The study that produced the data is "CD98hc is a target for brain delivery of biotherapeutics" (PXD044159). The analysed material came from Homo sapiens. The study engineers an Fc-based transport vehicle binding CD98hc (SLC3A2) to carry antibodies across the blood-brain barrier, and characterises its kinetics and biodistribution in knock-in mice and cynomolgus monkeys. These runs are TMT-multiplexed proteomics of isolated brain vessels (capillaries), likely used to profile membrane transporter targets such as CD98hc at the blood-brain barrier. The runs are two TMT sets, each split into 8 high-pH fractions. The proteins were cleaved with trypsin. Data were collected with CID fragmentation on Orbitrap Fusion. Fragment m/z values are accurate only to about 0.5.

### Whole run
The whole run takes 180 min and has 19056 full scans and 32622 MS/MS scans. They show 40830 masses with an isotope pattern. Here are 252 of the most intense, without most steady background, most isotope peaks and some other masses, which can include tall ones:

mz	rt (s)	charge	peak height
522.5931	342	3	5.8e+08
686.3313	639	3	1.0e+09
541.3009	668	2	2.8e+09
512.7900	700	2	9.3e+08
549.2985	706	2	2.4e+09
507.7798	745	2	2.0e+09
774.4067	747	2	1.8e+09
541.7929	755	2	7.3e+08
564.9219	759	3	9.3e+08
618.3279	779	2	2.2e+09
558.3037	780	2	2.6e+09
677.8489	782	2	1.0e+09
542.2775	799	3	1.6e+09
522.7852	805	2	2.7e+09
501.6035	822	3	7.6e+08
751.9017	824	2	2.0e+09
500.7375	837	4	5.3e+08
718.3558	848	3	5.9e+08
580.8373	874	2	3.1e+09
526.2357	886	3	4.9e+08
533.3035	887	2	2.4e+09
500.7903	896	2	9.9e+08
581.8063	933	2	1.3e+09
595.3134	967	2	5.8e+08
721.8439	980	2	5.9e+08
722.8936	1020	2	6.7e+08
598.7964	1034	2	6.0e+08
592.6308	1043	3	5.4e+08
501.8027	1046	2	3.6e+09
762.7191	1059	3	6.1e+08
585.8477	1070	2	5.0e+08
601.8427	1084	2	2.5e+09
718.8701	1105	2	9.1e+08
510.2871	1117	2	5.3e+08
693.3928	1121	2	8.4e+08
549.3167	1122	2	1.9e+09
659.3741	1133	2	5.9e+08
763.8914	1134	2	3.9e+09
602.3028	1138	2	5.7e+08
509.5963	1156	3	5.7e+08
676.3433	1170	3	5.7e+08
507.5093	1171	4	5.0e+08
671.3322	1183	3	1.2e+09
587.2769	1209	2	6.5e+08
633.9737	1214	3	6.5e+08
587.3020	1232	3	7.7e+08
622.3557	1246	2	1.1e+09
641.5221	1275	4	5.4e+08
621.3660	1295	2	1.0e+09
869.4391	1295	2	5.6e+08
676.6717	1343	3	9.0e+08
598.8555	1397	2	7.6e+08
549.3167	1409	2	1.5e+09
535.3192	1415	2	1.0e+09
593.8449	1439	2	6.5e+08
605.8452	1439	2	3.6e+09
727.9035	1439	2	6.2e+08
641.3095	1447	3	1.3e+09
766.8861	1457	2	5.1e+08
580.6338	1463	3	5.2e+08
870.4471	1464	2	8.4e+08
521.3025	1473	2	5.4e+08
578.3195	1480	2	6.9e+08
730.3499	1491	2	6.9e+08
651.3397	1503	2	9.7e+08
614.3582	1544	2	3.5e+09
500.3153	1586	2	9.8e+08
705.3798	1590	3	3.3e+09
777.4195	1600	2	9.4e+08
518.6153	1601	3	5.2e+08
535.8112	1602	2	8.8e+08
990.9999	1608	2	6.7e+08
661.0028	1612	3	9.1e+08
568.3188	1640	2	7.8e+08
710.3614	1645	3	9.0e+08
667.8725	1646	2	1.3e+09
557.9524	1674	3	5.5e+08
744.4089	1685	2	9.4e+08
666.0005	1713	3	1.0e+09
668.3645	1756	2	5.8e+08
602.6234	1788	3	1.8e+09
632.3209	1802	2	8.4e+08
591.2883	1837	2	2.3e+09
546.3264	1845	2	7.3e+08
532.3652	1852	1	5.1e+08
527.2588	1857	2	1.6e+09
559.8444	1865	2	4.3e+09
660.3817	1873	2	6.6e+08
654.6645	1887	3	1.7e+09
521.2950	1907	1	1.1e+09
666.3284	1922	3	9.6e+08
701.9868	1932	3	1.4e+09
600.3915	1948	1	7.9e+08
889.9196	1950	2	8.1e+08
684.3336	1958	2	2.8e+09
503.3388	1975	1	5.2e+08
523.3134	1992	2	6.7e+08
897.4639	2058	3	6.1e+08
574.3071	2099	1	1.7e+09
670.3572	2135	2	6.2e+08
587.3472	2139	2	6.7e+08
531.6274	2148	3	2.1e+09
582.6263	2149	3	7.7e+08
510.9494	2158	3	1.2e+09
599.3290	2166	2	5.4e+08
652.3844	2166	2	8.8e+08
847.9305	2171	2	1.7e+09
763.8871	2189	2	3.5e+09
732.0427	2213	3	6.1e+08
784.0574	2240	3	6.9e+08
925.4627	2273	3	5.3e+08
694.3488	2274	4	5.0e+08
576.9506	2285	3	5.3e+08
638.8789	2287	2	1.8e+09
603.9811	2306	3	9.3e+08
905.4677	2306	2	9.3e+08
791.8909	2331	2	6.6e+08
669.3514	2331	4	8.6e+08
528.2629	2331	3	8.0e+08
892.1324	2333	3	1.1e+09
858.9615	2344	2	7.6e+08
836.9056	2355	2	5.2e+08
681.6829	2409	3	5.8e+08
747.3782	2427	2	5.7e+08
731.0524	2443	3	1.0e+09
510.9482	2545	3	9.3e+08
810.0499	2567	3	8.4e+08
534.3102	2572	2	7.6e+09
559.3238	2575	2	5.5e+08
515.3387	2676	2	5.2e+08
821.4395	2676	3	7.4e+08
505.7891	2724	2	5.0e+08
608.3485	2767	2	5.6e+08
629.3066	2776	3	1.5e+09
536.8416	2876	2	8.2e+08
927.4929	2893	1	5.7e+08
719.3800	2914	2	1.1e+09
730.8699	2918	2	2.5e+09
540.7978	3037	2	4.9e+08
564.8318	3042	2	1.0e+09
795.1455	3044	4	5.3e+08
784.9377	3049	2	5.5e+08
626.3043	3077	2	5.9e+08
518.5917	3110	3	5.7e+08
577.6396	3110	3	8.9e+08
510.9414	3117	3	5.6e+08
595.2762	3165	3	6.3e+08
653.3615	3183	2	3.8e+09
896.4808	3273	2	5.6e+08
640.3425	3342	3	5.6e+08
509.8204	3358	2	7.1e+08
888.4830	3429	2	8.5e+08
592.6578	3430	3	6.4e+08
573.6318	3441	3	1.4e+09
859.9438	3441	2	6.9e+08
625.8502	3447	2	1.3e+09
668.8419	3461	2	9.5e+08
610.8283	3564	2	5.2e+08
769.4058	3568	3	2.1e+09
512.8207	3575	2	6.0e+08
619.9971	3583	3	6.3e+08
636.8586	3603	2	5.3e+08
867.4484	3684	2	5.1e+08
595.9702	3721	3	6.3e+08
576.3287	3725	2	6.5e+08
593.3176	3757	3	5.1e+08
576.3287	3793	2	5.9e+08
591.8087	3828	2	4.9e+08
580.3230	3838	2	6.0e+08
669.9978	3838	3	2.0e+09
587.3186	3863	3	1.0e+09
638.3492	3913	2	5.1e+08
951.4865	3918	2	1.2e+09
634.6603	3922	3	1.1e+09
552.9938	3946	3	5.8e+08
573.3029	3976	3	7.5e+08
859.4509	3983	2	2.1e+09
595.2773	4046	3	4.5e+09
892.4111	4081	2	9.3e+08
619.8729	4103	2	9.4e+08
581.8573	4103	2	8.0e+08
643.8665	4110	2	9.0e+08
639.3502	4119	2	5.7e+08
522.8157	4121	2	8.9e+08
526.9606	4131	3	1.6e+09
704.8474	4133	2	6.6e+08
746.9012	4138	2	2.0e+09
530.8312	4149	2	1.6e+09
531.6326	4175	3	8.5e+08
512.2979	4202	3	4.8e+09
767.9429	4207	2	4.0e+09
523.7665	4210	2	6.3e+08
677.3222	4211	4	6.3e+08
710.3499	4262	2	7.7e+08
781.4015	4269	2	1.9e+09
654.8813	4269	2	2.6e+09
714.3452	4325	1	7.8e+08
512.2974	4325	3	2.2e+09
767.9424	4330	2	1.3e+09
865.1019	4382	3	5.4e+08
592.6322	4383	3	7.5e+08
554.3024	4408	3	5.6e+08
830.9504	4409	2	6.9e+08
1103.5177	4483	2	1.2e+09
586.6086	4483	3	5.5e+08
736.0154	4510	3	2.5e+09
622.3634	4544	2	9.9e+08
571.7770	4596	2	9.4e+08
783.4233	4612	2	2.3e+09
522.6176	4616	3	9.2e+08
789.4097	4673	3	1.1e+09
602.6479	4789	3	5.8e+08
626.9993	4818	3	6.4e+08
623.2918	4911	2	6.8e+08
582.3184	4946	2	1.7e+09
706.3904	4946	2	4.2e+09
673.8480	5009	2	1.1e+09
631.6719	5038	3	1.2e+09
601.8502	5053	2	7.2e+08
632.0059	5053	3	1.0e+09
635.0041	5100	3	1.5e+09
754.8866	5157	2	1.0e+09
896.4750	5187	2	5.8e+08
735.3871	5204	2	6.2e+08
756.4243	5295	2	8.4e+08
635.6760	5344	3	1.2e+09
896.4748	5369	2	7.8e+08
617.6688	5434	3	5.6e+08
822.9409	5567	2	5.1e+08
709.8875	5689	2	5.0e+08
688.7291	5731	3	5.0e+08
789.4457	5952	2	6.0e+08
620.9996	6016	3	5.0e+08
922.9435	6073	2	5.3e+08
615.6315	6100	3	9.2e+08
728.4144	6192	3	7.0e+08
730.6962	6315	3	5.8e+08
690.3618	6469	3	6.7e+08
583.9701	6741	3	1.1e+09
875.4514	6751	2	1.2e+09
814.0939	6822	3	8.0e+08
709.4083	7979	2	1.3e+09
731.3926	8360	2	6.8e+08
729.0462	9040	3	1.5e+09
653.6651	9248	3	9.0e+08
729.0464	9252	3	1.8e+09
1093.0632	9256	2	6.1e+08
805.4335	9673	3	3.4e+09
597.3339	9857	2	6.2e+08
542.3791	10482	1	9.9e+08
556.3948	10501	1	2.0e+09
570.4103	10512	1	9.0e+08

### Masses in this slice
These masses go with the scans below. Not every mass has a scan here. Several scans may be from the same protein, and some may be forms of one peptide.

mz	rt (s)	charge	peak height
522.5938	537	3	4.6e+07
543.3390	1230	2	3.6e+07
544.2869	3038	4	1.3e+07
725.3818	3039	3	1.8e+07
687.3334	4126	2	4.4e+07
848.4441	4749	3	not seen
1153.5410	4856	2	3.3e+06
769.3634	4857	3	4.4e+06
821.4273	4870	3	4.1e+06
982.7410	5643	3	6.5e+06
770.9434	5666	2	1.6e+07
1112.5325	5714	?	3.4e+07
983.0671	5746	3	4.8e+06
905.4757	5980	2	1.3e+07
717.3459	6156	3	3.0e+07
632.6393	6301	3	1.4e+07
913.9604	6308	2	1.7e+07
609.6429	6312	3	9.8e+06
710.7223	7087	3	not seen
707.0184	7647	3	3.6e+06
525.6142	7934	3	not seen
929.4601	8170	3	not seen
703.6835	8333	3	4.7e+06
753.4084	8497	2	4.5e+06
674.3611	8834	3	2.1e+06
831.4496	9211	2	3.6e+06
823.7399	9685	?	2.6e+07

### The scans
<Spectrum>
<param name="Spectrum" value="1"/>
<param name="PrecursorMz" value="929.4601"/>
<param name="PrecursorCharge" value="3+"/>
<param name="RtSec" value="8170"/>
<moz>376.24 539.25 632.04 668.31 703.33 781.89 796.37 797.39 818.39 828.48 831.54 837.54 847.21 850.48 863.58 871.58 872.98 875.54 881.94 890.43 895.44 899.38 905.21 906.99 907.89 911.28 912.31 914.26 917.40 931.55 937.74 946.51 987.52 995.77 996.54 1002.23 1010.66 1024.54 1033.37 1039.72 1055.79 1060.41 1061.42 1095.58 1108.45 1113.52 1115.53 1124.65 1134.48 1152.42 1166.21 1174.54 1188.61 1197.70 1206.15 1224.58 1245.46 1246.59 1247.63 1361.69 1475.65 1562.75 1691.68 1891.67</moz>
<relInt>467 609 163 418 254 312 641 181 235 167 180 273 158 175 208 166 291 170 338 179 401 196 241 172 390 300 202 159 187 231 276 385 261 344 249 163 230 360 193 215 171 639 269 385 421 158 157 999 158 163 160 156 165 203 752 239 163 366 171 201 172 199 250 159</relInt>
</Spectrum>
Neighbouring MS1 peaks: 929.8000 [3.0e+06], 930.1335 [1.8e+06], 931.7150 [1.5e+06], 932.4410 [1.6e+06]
Peptide candidates:
  [+229.1629]-TATSLDLEWDNSEAEVQEYK[+229.1629] [confident, 99%]
Source protein: Tenascin-R (TNR, Q92752)
Annotation:
y1	376.24
y2	539.25
y3	668.31
y4	796.37
y5	895.44
y6	1024.54
y7	1095.58
y8	1224.58
b5	703.33
b6	818.39
b7	931.55
b9	1246.59
b10	1361.69
b11	1475.65
b12	1562.75
b12^2	781.89
b13	1691.68
b14^2	881.94
b15	1891.67
b15^2	946.51
b16^2	995.77
b18^2	1124.65
b19^2	1206.15
y15-18^2	1033.37
b13-18^2	837.54
b14-18^2	872.98
b18-18^2	1115.53
b8 or b17^2	1060.41
y4 iso1	797.39
b9 iso1	1247.63

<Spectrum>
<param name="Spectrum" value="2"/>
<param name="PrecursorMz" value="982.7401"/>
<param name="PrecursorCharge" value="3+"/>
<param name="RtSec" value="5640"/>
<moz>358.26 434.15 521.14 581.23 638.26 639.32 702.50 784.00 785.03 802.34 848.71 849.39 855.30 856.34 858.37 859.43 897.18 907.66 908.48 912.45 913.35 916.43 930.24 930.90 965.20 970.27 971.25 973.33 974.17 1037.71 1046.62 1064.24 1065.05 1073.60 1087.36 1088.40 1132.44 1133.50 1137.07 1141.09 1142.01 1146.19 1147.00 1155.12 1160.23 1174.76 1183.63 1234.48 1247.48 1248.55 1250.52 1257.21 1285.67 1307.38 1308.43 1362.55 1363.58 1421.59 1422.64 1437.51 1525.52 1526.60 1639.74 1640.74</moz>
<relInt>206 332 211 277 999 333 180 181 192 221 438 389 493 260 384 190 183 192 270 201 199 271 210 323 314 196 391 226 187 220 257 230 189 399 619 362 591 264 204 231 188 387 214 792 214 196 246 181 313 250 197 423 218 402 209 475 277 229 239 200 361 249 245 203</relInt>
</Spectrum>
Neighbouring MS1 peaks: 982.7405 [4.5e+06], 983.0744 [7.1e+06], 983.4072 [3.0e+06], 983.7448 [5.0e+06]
Peptide candidates:
  [+229.1629]-GAYGGGYGGYDDYNGYNDGYGFGSDR [confident, 99%]
Source protein: Heterogeneous nuclear ribonucleoprotein H (HNRNPH1, P31943)
Annotation:
y4	434.15
y5	581.23
y6	638.26
y8	858.37
y9	973.33
y10	1087.36
y11	1250.52
y12	1307.38
y13	1421.59
y16^2	907.66
y19^2	1046.62
b2	358.26
b3	521.14
b7	855.30
b8	912.45
b10	1132.44
b11	1247.48
b12	1362.55
b13	1525.52
b14	1639.74
b15^2	848.71
b16^2	930.24
b19^2	1073.60
b20^2	1155.12
b21^2	1183.63
b22^2	1257.21
b23^2	1285.67
b20-18^2	1146.19
y6 iso1	639.32
b7 iso1	856.34
y8 iso1	859.43
y10 iso1	1088.40
b10 iso1	1133.50
b11 iso1	1248.55
y12 iso1	1308.43
b12 iso1	1363.58
y13 iso1	1422.64
b13 iso1	1526.60
b14 iso1	1640.74

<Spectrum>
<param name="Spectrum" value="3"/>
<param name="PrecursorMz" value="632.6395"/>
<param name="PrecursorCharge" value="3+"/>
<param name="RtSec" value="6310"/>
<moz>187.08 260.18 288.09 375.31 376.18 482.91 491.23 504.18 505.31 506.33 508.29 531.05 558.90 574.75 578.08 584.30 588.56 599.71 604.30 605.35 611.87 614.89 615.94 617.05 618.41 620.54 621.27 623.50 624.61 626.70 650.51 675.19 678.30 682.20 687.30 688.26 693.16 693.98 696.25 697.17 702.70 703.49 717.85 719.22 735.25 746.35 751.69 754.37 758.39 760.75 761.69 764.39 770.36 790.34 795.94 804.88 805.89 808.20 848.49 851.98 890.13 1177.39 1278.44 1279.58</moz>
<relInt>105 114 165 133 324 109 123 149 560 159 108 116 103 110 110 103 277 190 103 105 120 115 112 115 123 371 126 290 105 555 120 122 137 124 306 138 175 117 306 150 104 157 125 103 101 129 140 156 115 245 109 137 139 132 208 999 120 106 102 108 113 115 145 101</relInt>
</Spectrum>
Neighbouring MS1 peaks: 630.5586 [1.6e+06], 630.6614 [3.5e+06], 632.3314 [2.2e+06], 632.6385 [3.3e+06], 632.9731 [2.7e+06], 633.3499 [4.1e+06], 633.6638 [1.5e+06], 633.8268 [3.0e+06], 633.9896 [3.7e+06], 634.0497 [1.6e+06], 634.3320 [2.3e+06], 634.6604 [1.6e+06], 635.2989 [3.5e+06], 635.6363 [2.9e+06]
Peptide candidates:
  TWTDFEHMETIEK[+229.1629] [confident, 99%]
Source protein: Zinc finger CCCH-type antiviral protein 1 (ZC3HAV1, Q7Z2W4)
Annotation:
y1	376.18
y2	505.31
y3	618.41
y5	848.49
y7^2	558.90
y8^2	623.50
y10^2	754.37
y11^2	804.88
b2	288.09
b4	504.18
b9	1177.39
b10	1278.44
b11^2	696.25
b12^2	760.75
b11-18^2	687.30
a2	260.18
p-18^3	626.70
y2 iso1	506.33
b10 iso1	1279.58

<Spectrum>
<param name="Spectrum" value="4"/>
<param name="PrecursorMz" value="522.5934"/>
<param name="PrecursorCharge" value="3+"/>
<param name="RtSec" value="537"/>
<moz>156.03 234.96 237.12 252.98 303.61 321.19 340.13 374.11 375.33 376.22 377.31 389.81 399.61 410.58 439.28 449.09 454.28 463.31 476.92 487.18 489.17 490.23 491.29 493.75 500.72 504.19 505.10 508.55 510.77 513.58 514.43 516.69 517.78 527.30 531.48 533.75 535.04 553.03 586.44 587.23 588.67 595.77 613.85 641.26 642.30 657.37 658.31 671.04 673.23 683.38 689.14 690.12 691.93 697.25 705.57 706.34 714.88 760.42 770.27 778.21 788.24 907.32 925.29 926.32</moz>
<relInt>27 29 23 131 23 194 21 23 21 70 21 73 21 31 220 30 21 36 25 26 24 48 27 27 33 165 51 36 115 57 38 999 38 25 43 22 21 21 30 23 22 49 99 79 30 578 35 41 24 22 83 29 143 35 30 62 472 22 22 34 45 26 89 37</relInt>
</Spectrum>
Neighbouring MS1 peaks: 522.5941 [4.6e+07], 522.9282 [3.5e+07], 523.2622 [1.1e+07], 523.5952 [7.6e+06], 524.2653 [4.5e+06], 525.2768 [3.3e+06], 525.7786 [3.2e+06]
Peptide candidates:
  HDSGYEVHHQK[+229.1629] [confident, 99%]
Source protein: Amyloid-beta precursor protein (APP, P05067)
Annotation:
y1	376.22
y2	504.19
y3	641.26
y3^2	321.19
y5^2	439.28
y8^2	613.85
y9^2	657.37
y10^2	714.88
b2	252.98
b3	340.13
b6	689.14
b7	788.24
b8	925.29
b10^2	595.77
y2-17	487.18
b2-18	234.96
b8-18	907.32
p-18^3	516.69
y1 iso1	377.31
y2 iso1	505.10
y3 iso1	642.30
b6 iso1	690.12
b8 iso1	926.32

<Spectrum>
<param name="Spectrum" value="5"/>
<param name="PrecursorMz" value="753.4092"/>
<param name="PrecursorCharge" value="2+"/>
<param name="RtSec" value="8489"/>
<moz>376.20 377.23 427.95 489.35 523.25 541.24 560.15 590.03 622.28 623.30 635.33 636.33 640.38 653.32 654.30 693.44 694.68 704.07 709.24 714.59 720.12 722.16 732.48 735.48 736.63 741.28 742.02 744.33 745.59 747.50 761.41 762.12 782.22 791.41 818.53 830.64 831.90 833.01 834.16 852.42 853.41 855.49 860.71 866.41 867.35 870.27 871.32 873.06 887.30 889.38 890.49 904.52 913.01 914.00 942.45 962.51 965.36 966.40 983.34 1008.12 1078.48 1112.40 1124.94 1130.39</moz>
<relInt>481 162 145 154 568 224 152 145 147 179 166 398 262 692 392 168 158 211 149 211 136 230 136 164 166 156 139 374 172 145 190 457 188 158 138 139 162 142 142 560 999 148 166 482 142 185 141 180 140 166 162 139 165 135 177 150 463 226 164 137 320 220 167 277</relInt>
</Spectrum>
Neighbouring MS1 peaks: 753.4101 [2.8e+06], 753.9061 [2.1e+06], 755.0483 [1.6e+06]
Peptide candidates:
  SPNELVDDLFK[+229.1629] [probable, 90%]
Source protein: NSFL1 cofactor p47 (NSFL1C, Q9UNZ2)
Annotation:
y1	376.20
y2	523.25
y3	636.33
y5	866.41
y7	1078.48
b4	427.95
b5	541.24
b6	640.38
b8	870.27
b9	983.34
b10	1130.39
b6-18	622.28
b10-18	1112.40
y6 or b9-18	965.36
p-18^2	744.33
y1 iso1	377.23
y5 iso1	867.35

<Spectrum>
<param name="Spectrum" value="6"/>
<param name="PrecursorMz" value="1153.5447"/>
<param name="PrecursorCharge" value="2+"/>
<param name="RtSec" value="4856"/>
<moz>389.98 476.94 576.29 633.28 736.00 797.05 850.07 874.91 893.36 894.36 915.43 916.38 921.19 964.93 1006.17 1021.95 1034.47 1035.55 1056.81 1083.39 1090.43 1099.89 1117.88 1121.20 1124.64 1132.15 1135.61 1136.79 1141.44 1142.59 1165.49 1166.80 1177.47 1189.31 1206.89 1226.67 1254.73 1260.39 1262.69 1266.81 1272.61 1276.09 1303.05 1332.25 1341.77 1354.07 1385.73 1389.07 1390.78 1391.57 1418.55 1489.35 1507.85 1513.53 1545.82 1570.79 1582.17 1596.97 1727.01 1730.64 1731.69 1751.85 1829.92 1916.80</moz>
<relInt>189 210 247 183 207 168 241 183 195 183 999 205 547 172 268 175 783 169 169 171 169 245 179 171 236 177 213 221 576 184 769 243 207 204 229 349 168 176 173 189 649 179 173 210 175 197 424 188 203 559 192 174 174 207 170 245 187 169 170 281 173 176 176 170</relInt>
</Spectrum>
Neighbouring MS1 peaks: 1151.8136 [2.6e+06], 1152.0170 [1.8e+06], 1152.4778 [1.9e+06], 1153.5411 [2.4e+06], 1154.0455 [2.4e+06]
Peptide candidates:
  [+229.1629]-C[+57.0215]SVC[+57.0215]GGAIMPEPGQEETVR [confident, 99%]
Source protein: Thyroid receptor-interacting protein 6 (TRIP6, Q15654)
Annotation:
y5	633.28
y8	915.43
y10	1141.44
y11	1272.61
y12	1385.73
y14	1513.53
y15	1570.79
y16	1730.64
y17	1829.92
y18	1916.80
b1	389.98
b2	476.94
b3	576.29
b6	850.07
b7	921.19
b8	1034.47
b9	1165.49
b10	1262.69
b11	1391.57
b13	1545.82
a7	893.36
y8 iso1	916.38
b8 iso1	1035.55
y10 iso1	1142.59
y16 iso1	1731.69

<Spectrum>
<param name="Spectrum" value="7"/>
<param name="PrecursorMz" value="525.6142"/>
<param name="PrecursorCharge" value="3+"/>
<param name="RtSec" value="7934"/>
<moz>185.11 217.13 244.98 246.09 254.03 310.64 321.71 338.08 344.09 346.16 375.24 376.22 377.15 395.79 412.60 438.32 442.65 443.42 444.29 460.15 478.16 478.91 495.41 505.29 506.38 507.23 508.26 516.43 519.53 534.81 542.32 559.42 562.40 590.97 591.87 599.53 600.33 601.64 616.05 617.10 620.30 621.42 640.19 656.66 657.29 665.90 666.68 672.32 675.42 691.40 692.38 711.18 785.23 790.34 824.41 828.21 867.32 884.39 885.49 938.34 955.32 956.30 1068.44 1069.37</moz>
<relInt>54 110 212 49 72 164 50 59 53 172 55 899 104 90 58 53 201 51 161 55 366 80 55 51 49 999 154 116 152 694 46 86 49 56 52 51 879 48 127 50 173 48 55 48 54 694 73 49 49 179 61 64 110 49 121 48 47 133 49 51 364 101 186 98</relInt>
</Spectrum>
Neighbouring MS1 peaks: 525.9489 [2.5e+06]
Peptide candidates:
  DEPDTNLVALMK[+229.1629] [confident, 99%]
Source protein: Activator of 90 kDa heat shock protein ATPase homolog 1 (AHSA1, O95433)
Annotation:
y1	376.22
y2	507.23
y2^2	254.03
y3	620.30
y3^2	310.64
y4	691.40
y4^2	346.16
y5	790.34
y5^2	395.79
y10^2	665.90
b2	244.98
b6	672.32
b7	785.23
b8	884.39
b8^2	442.65
b9	955.32
b9^2	478.16
b10	1068.44
b10^2	534.81
b11^2	600.33
b8-17	867.32
b9-17	938.34
p-18^3	519.53
y1 iso1	377.15
y2 iso1	508.26
y3 iso1	621.42
y4 iso1	692.38
b8 iso1	885.49
b9 iso1	956.30
b10 iso1	1069.37

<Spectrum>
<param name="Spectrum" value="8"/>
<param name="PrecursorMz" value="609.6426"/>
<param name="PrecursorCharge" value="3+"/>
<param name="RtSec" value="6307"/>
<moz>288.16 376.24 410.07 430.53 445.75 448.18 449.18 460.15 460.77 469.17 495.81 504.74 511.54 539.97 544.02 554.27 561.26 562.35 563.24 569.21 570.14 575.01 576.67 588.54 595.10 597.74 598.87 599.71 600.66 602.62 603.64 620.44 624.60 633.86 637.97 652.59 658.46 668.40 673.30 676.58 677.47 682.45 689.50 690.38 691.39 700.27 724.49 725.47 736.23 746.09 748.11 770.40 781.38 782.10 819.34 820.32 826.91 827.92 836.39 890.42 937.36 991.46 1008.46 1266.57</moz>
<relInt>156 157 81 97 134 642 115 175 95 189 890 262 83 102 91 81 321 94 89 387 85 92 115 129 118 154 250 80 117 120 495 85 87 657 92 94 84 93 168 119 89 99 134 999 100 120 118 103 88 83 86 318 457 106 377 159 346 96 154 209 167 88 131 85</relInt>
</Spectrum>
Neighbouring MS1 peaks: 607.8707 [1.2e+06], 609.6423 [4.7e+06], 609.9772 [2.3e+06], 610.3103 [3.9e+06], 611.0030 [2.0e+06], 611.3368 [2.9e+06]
Peptide candidates:
  [+229.1629]-LGSGEYTAEELC[+57.0215]IR [confident, 99%]
Source protein: Tyrosine-protein kinase JAK1 (JAK1, P23458)
Annotation:
y2	288.16
y3	448.18
y4	561.26
y6	819.34
y7	890.42
y7^2	445.75
y8	991.46
b5	673.30
b6	836.39
b7	937.36
b8	1008.46
b8^2	504.74
b9^2	569.21
b10	1266.57
b10^2	633.86
b12^2	770.40
b13^2	826.91
b7-18^2	460.15
b8-18^2	495.81
b7^2 or b3-18	469.17
y5 or b11^2	690.38
p-18^3	603.64
y3 iso1	449.18
y4 iso1	562.35
y6 iso1	820.32

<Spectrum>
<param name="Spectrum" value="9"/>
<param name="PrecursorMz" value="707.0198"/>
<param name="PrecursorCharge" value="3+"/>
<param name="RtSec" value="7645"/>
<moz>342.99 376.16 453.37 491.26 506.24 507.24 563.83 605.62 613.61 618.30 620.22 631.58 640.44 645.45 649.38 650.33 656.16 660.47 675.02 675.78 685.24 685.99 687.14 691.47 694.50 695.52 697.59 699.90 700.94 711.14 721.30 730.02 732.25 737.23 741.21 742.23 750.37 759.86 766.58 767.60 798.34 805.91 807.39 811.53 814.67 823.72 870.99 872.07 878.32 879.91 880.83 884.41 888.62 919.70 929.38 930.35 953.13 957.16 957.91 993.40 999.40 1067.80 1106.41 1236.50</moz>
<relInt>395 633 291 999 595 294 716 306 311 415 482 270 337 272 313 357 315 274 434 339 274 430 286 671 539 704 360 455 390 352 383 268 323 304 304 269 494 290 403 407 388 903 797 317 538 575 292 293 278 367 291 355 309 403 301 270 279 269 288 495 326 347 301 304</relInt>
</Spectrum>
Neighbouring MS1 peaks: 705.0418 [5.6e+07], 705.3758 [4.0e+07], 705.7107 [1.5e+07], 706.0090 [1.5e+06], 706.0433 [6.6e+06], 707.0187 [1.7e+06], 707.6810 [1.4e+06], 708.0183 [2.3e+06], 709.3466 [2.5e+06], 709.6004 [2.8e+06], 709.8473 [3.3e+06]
Peptide candidates:
  DQVYPQYVIEYTEDK[+229.1629] [confident, 99%]
Source protein: Zinc finger CCCH-type antiviral protein 1 (ZC3HAV1, Q7Z2W4)
Annotation:
y1	376.16
y2	491.26
y3	620.22
y4	721.30
y5	884.41
y7^2	563.83
y8^2	613.61
y11^2	807.39
b3	342.99
b4	506.24
b8	993.40
b9	1106.41
b10^2	618.30
b11^2	699.90
b12^2	750.37
b13^2	814.67
b14^2	872.07

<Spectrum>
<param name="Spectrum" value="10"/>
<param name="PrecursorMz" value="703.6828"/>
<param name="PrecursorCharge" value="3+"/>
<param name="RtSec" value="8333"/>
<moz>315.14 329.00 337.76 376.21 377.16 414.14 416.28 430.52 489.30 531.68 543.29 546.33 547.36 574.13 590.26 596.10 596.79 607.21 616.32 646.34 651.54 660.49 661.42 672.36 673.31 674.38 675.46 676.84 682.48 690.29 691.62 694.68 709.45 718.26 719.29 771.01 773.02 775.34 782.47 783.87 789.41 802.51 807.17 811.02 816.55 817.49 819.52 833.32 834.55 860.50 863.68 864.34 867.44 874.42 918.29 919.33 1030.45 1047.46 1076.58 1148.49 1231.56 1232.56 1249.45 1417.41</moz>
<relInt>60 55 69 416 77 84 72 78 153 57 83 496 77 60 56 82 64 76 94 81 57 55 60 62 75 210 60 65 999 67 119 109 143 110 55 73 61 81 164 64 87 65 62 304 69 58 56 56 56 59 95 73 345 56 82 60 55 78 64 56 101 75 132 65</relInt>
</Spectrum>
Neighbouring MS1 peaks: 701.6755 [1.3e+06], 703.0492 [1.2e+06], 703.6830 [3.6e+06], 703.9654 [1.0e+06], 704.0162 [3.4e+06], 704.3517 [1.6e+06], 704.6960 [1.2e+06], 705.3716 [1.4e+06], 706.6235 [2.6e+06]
Peptide candidates:
  NDALEM[+15.9949]VEETTWQGLK[+229.1629] [confident, 99%]
Source protein: Very long-chain specific acyl-CoA dehydrogenase, mitochondrial (ACADVL, P49748)
Annotation:
y1	376.21
y2	489.30
y3	546.33
y4	674.38
y4^2	337.76
y5	860.50
y8^2	596.10
y11^2	783.87
b4	414.14
b5	543.29
b6	690.29
b7	789.41
b8	918.29
b9	1047.46
b10	1148.49
b11	1249.45
b12^2	718.26
b13^2	782.47
b14^2	811.02
b15^2	867.44
b11-18^2	616.32
b12-18^2	709.45
y11-17^2 or y11-18^2	775.34
y1 iso1	377.16
y3 iso1	547.36
y4 iso1	675.46
b8 iso1	919.33

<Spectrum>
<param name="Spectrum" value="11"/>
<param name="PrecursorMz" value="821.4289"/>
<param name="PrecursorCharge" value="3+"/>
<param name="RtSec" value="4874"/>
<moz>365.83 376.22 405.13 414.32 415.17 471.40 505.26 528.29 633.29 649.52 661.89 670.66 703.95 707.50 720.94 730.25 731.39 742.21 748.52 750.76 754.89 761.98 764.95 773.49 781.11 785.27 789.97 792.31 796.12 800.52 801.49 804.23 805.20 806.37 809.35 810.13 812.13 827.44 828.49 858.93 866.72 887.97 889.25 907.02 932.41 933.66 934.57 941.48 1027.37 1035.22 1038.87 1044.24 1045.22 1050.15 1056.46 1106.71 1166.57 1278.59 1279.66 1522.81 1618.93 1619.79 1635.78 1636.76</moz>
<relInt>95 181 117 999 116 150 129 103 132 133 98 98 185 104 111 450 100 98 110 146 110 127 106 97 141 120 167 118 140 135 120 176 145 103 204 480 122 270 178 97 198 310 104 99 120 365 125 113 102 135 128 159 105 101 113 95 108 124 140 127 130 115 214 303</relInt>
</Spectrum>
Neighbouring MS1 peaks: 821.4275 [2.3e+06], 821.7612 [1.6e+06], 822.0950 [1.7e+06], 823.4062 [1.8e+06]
Peptide candidates:
  LSQLEEHLSQLQDNPPQEK[+229.1629] [confident, 99%]
Source protein: Nuclear mitotic apparatus protein 1 (NUMA1, Q14980)
Annotation:
y1	376.22
y2	505.26
y3	633.29
y4	730.25
y4^2	365.83
y5	827.44
y5^2	414.32
y6	941.48
y6^2	471.40
y7	1056.46
y9^2	649.52
y17^3	754.89
b11	1278.59
b12^2	703.95
b14	1635.78
b18^2	1044.24
b8-18	932.41
y4 iso1	731.39
y5 iso1	828.49

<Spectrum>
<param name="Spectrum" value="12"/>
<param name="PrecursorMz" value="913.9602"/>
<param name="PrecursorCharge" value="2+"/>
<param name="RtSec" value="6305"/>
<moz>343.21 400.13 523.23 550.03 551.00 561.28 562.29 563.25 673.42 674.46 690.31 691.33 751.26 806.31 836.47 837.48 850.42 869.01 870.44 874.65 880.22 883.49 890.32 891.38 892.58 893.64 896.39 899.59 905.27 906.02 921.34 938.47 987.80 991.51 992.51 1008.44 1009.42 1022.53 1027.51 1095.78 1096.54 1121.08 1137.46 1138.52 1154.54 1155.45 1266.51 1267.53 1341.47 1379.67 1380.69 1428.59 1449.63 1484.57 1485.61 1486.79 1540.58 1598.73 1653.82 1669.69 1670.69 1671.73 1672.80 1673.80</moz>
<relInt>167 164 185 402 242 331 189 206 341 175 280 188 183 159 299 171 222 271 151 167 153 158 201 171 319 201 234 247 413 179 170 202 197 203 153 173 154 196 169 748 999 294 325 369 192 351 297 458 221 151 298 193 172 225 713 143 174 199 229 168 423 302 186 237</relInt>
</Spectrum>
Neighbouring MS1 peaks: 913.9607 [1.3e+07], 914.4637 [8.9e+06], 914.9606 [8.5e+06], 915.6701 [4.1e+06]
Same neutral mass as scan 8, at another charge and at about the same time. Shared peaks include that scan's b5, b6, b8, b10, y4, y7 and y8.
Peptide candidates:
  [+229.1629]-LGSGEYTAEELC[+57.0215]IR [confident, 99%]
Source protein: Tyrosine-protein kinase JAK1 (JAK1, P23458)
Annotation:
y4	561.28
y5	690.31
y7	890.32
y8	991.51
y9	1154.54
y13	1484.57
b1	343.21
b2	400.13
b5	673.42
b6	836.47
b8	1008.44
b9	1137.46
b10	1266.51
b11	1379.67
p-18^2	905.27
b5 iso1	674.46
b6 iso1	837.48
y8 iso1	992.51

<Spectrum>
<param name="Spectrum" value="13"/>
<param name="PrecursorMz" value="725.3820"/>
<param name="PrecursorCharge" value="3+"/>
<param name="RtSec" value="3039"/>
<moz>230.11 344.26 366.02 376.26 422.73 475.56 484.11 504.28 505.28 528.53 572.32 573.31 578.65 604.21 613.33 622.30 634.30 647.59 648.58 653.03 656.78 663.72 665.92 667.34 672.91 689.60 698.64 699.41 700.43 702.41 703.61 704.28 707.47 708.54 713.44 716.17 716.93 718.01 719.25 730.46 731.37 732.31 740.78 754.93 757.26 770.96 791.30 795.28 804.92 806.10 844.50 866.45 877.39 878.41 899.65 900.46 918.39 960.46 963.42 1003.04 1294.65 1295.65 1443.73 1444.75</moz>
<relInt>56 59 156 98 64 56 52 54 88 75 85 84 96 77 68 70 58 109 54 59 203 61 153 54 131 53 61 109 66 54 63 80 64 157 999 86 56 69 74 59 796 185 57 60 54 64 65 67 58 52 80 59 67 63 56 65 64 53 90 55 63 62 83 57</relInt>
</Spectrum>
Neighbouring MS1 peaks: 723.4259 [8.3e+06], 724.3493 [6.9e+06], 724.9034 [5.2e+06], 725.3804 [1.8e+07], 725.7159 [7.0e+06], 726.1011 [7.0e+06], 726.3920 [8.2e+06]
Peptide candidates:
  HVHPTTAPDVTSSLPEEK[+229.1629] [confident, 99%]
Source protein: Myosin phosphatase Rho-interacting protein (MPRIP, Q6WCQ1)
Annotation:
y1	376.26
y2	505.28
y3	634.30
y4	731.37
y4^2	366.02
y5	844.50
y5^2	422.73
y10^2	667.34
y11^2	716.17
b5	572.32
b11^2	578.65
b12^2	622.30
b13^2	665.92
b14	1443.73
b15^2	770.96
b12-18^2	613.33
b13-18^2	656.78
b14-18^2	713.44
y4 iso1	732.31
b14 iso1	1444.75

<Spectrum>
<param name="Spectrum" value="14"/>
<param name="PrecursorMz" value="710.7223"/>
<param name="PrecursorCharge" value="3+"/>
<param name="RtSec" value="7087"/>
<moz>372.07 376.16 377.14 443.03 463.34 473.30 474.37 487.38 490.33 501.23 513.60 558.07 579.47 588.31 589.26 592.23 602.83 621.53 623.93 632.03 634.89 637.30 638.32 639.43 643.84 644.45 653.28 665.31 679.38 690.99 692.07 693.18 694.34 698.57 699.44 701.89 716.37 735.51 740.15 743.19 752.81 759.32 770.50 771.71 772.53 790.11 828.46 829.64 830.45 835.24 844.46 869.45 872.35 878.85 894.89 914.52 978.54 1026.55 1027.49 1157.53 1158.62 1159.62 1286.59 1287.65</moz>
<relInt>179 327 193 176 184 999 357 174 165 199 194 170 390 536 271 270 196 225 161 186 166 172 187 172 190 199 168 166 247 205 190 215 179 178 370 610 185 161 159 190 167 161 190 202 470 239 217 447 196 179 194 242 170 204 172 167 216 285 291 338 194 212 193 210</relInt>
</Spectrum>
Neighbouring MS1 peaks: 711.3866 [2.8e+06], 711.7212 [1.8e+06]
Peptide candidates:
  [+229.1629]-LLEQEALMEQQDPK[+229.1629] [confident, 99%]
Source protein: Formin-like protein 2 (FMNL2, Q96PY5)
Annotation:
y1	376.16
y2	473.30
y3	588.31
y4	716.37
y5	844.46
y6^2	487.38
y13^2	894.89
b7	1026.55
b8	1157.53
b8^2	579.47
b9	1286.59
b9^2	643.84
b12^2	829.64
b9-18^2	634.89
y2 iso1	474.37
y3 iso1	589.26
b8 iso1	1158.62

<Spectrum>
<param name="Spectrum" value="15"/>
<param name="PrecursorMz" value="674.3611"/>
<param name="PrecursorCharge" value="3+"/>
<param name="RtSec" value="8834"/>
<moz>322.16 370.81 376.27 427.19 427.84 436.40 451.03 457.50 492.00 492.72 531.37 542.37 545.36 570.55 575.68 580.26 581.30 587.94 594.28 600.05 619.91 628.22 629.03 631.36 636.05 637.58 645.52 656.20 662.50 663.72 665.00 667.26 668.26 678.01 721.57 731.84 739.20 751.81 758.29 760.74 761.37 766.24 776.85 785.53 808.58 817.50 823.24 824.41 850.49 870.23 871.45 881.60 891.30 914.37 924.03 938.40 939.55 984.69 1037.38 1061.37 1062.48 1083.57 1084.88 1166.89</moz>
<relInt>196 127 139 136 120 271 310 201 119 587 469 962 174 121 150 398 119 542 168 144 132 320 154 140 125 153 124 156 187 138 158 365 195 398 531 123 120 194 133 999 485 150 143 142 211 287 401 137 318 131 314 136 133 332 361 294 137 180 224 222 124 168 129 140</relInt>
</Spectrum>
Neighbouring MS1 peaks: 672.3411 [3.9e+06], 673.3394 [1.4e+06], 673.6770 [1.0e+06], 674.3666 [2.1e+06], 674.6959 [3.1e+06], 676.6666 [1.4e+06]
Peptide candidates:
  [+229.1629]-AVAGETILVDGVSEEFR [confident, 99%]
Source protein: Tenascin-R (TNR, Q92752)
Annotation:
y2	322.16
y3	451.03
y4	580.26
y5	667.26
y6	766.24
y7	823.24
y8	938.40
y9	1037.38
y10^2	575.68
b6	758.29
b7	871.45
b8	984.69
b8^2	492.72
b9	1083.57
b9^2	542.37
b10^2	600.05
b11^2	628.22
b12^2	678.01
b13^2	721.57
b15^2	850.49
b16^2	924.03
b14-18^2	776.85
y4 iso1	581.30
y5 iso1	668.26
y7 iso1	824.41
y8 iso1	939.55

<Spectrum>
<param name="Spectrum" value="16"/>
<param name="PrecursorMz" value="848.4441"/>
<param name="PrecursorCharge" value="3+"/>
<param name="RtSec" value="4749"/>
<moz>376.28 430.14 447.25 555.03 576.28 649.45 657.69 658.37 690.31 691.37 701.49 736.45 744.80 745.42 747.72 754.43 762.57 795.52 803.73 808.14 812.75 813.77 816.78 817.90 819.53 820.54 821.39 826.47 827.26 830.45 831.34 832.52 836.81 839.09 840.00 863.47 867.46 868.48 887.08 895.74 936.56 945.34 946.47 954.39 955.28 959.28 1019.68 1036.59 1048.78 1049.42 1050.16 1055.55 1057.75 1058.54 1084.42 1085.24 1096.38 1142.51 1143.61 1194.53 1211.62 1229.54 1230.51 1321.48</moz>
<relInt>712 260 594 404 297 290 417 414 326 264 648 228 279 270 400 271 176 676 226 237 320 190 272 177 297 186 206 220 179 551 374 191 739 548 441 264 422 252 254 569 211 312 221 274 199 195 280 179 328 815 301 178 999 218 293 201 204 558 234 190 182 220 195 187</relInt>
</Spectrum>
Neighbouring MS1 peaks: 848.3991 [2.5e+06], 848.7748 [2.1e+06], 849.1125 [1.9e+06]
Peptide candidates:
  LGSTAPQVLSTSSPAQQAENEAK[+229.1629] [confident, 99%]
Source protein: NSFL1 cofactor p47 (NSFL1C, Q9UNZ2)
Annotation:
y1	376.28
y2	447.25
y3	576.28
y4	690.31
y5	819.53
y11^2	701.49
y12^2	744.80
y13^2	795.52
y14^2	839.09
y15^2	895.74
y16^2	945.34
y18^2	1057.75
b5	430.14
b9	867.46
b10	954.39
b11	1055.55
b12	1142.51
b13	1229.54
b21^2	1049.42
b13-18	1211.62
b8 or b16-18^2	754.43
y5 iso1	820.54
b9 iso1	868.48
b10 iso1	955.28
b13 iso1	1230.51

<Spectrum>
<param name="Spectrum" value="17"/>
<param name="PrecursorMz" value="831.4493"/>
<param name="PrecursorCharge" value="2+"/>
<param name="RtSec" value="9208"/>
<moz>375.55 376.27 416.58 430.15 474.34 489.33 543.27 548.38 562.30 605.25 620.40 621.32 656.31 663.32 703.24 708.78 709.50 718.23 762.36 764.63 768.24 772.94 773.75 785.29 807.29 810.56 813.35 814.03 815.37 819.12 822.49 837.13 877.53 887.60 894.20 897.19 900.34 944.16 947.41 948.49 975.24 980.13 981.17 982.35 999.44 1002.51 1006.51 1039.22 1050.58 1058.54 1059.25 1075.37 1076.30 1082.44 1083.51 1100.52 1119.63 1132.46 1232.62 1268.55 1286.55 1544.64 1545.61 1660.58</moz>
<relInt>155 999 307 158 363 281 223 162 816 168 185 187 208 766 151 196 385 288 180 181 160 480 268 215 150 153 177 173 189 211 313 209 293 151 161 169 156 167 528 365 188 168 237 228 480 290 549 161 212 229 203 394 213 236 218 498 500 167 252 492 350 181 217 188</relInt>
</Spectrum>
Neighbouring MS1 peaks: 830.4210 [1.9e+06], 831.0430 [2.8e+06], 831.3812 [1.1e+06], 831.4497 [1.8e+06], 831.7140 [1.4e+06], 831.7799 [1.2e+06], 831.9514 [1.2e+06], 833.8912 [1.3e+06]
Peptide candidates:
  DSNLLLEDVTWK[+229.1629] [confident, 99%]
Source protein: Pyruvate dehydrogenase phosphatase regulatory subunit, mitochondrial (PDPR, Q8NCN5)
Annotation:
y1	376.27
y2	562.30
y3	663.32
y4	762.36
y5	877.53
y6	1006.51
y7	1119.63
y8	1232.62
b4	430.15
b5	543.27
b6	656.31
b7	785.29
b8	900.34
b9	999.44
b10	1100.52
b11	1286.55
b7-17	768.24
b10-18	1082.44
b11-18	1268.55
p-18^2	822.49

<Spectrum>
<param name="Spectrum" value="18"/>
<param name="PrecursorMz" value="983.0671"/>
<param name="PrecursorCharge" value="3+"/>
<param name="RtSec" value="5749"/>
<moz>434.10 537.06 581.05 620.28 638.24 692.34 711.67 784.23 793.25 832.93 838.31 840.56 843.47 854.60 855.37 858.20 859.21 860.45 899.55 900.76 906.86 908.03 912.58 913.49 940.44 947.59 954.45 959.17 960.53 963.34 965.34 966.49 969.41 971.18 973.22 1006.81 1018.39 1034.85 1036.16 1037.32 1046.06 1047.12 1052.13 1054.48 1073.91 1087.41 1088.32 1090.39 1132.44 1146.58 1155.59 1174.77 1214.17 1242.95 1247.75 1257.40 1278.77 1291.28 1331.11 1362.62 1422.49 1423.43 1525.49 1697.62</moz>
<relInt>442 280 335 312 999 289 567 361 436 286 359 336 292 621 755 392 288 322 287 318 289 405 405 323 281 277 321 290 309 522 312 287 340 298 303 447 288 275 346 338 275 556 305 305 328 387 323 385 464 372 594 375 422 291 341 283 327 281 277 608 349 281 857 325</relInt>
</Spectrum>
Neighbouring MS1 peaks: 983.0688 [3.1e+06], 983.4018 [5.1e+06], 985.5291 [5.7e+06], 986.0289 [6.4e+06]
Compared with scan 2, this peptide measures about 0.98 Da heavier. Shared peaks include scan 2's b20^2, b22^2, y4, y6, y8, y9, y10 and y19^2.
Peptide candidates:
  [+229.1629]-GAYGGGYGGYDDYN[+0.9840]GYNDGYGFGSDR [probable, 85%]
  [+229.1629]-GAYGGGYGGYDDYNGYN[+0.9840]DGYGFGSDR [unlikely, 10%]
Source protein: Heterogeneous nuclear ribonucleoprotein H (HNRNPH1, P31943)
Annotation, taking the likeliest candidate:
y4	434.10
y6	638.24
y8	858.20
y9	973.22
y10	1087.41
y13	1422.49
y13^2	711.67
y14^2	793.25
y18^2	1018.39
y19^2	1047.12
y23^2	1214.17
y25^2	1331.11
b6	692.34
b7	855.37
b9	969.41
b10	1132.44
b12	1362.62
b15	1697.62
b19^2	1073.91
b20^2	1155.59
b22^2	1257.40
y16-18^2	899.55
b20-18^2	1146.58
y10 iso1	1088.32
y13 iso1	1423.43

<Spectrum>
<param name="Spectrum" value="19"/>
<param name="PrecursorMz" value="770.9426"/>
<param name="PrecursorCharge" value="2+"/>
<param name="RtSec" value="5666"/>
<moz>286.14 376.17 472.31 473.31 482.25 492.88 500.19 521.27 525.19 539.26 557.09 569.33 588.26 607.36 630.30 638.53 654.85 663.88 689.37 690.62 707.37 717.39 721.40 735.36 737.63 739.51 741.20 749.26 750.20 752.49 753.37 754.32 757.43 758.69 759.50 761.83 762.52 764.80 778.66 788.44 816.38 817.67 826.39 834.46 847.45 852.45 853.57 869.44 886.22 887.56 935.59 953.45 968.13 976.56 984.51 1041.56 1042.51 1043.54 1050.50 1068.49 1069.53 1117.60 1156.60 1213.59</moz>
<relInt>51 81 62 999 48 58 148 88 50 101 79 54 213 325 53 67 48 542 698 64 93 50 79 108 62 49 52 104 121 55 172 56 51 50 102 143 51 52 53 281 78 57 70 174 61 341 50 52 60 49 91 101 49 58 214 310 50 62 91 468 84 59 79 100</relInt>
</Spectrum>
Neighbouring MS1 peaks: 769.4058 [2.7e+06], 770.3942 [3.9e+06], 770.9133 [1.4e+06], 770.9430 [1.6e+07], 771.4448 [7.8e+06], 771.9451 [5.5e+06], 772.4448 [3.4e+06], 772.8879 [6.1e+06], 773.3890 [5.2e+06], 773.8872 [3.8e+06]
Peptide candidates:
  TLLGDGPVVTDPK[+229.1629] [confident, 99%]
Source protein: Rho GDP-dissociation inhibitor 2 (ARHGDIB, P52566)
Annotation:
y1	376.17
y2	473.31
y3	588.26
y4	689.37
y5	788.44
y6	887.56
y7	984.51
y7^2	492.88
y8	1041.56
y8^2	521.27
y9	1156.60
y10	1213.59
y10^2	607.36
y11^2	663.88
b5	500.19
b6	557.09
b8	753.37
b9	852.45
b10	953.45
b11	1068.49
y6-18	869.44
b5-18	482.25
b6-18	539.26
b8-18	735.36
b9-18	834.46
b10-18	935.59
b11-18	1050.50
a5	472.31
p-18^2	761.83
b8 iso1	754.32
b9 iso1	853.57
y8 iso1	1042.51
b11 iso1	1069.53

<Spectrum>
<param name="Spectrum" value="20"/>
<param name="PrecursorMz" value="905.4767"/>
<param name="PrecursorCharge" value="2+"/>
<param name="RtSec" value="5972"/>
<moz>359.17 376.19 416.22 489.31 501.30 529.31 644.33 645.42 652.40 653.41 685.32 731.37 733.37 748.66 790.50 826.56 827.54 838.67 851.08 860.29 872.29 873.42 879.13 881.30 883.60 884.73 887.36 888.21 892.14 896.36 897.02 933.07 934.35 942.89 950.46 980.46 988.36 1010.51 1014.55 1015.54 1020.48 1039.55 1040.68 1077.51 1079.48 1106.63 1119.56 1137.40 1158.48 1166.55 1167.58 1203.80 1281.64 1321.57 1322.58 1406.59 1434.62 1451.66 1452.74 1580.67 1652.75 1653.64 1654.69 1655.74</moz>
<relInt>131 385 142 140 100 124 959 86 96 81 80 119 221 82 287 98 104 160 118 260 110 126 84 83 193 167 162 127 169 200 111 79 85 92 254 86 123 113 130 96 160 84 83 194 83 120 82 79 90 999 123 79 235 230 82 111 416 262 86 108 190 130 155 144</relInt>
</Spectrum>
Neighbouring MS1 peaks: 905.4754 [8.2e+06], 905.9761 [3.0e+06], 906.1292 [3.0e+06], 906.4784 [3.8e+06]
Peptide candidates:
  [+229.1629]-EGIDSEC[+57.0215]GPFIK[+229.1629] [confident, 99%]
Source protein: Tyrosine-protein kinase JAK1 (JAK1, P23458)
Annotation:
y1	376.19
y2	489.31
y4	733.37
y5	790.50
y6	950.46
y7	1079.48
y8	1166.55
y9	1281.64
y11	1451.66
b1	359.17
b2	416.22
b3	529.31
b4	644.33
b5	731.37
b6	860.29
b7	1020.48
b8	1077.51
b10	1321.57
b11	1434.62
a3	501.30
p-18^2	896.36
b4 iso1	645.42
y8 iso1	1167.58
b10 iso1	1322.58
y11 iso1	1452.74

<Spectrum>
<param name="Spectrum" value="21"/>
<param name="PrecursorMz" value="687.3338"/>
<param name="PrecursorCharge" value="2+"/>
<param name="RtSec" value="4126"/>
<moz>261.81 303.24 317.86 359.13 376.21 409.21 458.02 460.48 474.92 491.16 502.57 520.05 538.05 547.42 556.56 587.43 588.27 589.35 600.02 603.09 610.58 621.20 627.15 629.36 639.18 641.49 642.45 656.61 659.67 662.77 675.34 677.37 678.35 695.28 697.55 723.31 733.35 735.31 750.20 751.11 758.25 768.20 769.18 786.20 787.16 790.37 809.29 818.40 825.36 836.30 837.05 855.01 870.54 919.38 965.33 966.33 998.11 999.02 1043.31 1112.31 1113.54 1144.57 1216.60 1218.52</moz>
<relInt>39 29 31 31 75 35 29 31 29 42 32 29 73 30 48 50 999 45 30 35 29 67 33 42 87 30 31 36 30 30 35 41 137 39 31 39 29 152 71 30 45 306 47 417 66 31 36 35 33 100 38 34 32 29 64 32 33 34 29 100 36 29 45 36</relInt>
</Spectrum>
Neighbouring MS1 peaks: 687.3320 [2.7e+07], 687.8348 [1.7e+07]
Peptide candidates:
  TC[+57.0215]FETFPDK[+229.1629] [confident, 99%]
Source protein: Glycogen phosphorylase, brain form (PYGB, P11216)
Annotation:
y1	376.21
y2	491.16
y3	588.27
y4	735.31
y5	836.30
y6	965.33
y7	1112.31
b4	538.05
b5	639.18
b6	786.20
y5-18	818.40
b4-18	520.05
b5-18	621.20
b6-18	768.20
p-18^2	678.35
y3 iso1	589.35
b6-18 iso1	769.18
b6 iso1	787.16
y6 iso1	966.33

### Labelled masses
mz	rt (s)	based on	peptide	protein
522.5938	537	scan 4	HDSGYEVHHQK[+229.1629]	APP
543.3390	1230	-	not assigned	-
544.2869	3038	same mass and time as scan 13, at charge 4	HVHPTTAPDVTSSLPEEK[+229.1629]	MPRIP
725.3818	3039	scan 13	HVHPTTAPDVTSSLPEEK[+229.1629]	MPRIP
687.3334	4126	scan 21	TC[+57.0215]FETFPDK[+229.1629]	PYGB
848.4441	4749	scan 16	LGSTAPQVLSTSSPAQQAENEAK[+229.1629]	NSFL1C
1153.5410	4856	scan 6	[+229.1629]-C[+57.0215]SVC[+57.0215]GGAIMPEPGQEETVR	TRIP6
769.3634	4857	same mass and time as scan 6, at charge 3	[+229.1629]-C[+57.0215]SVC[+57.0215]GGAIMPEPGQEETVR	TRIP6
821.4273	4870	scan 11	LSQLEEHLSQLQDNPPQEK[+229.1629]	NUMA1
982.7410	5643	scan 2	[+229.1629]-GAYGGGYGGYDDYNGYNDGYGFGSDR	HNRNPH1
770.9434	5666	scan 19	TLLGDGPVVTDPK[+229.1629]	ARHGDIB
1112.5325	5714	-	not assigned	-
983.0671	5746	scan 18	[+229.1629]-GAYGGGYGGYDDYN[+0.9840]GYNDGYGFGSDR (site uncertain)	HNRNPH1
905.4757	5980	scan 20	[+229.1629]-EGIDSEC[+57.0215]GPFIK[+229.1629]	JAK1
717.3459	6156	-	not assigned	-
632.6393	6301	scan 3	TWTDFEHMETIEK[+229.1629]	ZC3HAV1
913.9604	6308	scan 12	[+229.1629]-LGSGEYTAEELC[+57.0215]IR	JAK1
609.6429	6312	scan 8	[+229.1629]-LGSGEYTAEELC[+57.0215]IR	JAK1
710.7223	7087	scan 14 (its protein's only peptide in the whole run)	[+229.1629]-LLEQEALMEQQDPK[+229.1629]	FMNL2 (rests on one peptide)
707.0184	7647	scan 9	DQVYPQYVIEYTEDK[+229.1629]	ZC3HAV1
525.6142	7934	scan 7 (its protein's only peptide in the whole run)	DEPDTNLVALMK[+229.1629]	AHSA1 (rests on one peptide)
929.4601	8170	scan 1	[+229.1629]-TATSLDLEWDNSEAEVQEYK[+229.1629]	TNR
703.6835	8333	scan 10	NDALEM[+15.9949]VEETTWQGLK[+229.1629]	ACADVL
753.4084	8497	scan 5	SPNELVDDLFK[+229.1629]	NSFL1C
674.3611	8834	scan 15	[+229.1629]-AVAGETILVDGVSEEFR	TNR
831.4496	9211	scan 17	DSNLLLEDVTWK[+229.1629]	PDPR
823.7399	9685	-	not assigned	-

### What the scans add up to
- Scans 1 and 15: 2 peptides of Tenascin-R (TNR, Q92752). These scans cover residues 606-625 and 991-1007 of its 1358 residues.
- Scans 3 and 9: 2 peptides of Zinc finger CCCH-type antiviral protein 1 (ZC3HAV1, Q7Z2W4). These scans cover residues 545-557 and 883-897 of its 902 residues.
- Scans 5 and 16: 2 peptides of NSFL1 cofactor p47 (NSFL1C, Q9UNZ2). These scans cover residues 114-124 and 260-282 of its 370 residues.
- Scans 8, 12 and 20: 2 peptides of Tyrosine-protein kinase JAK1 (JAK1, P23458). These scans cover residues 50-63 and 725-736 of its 1154 residues.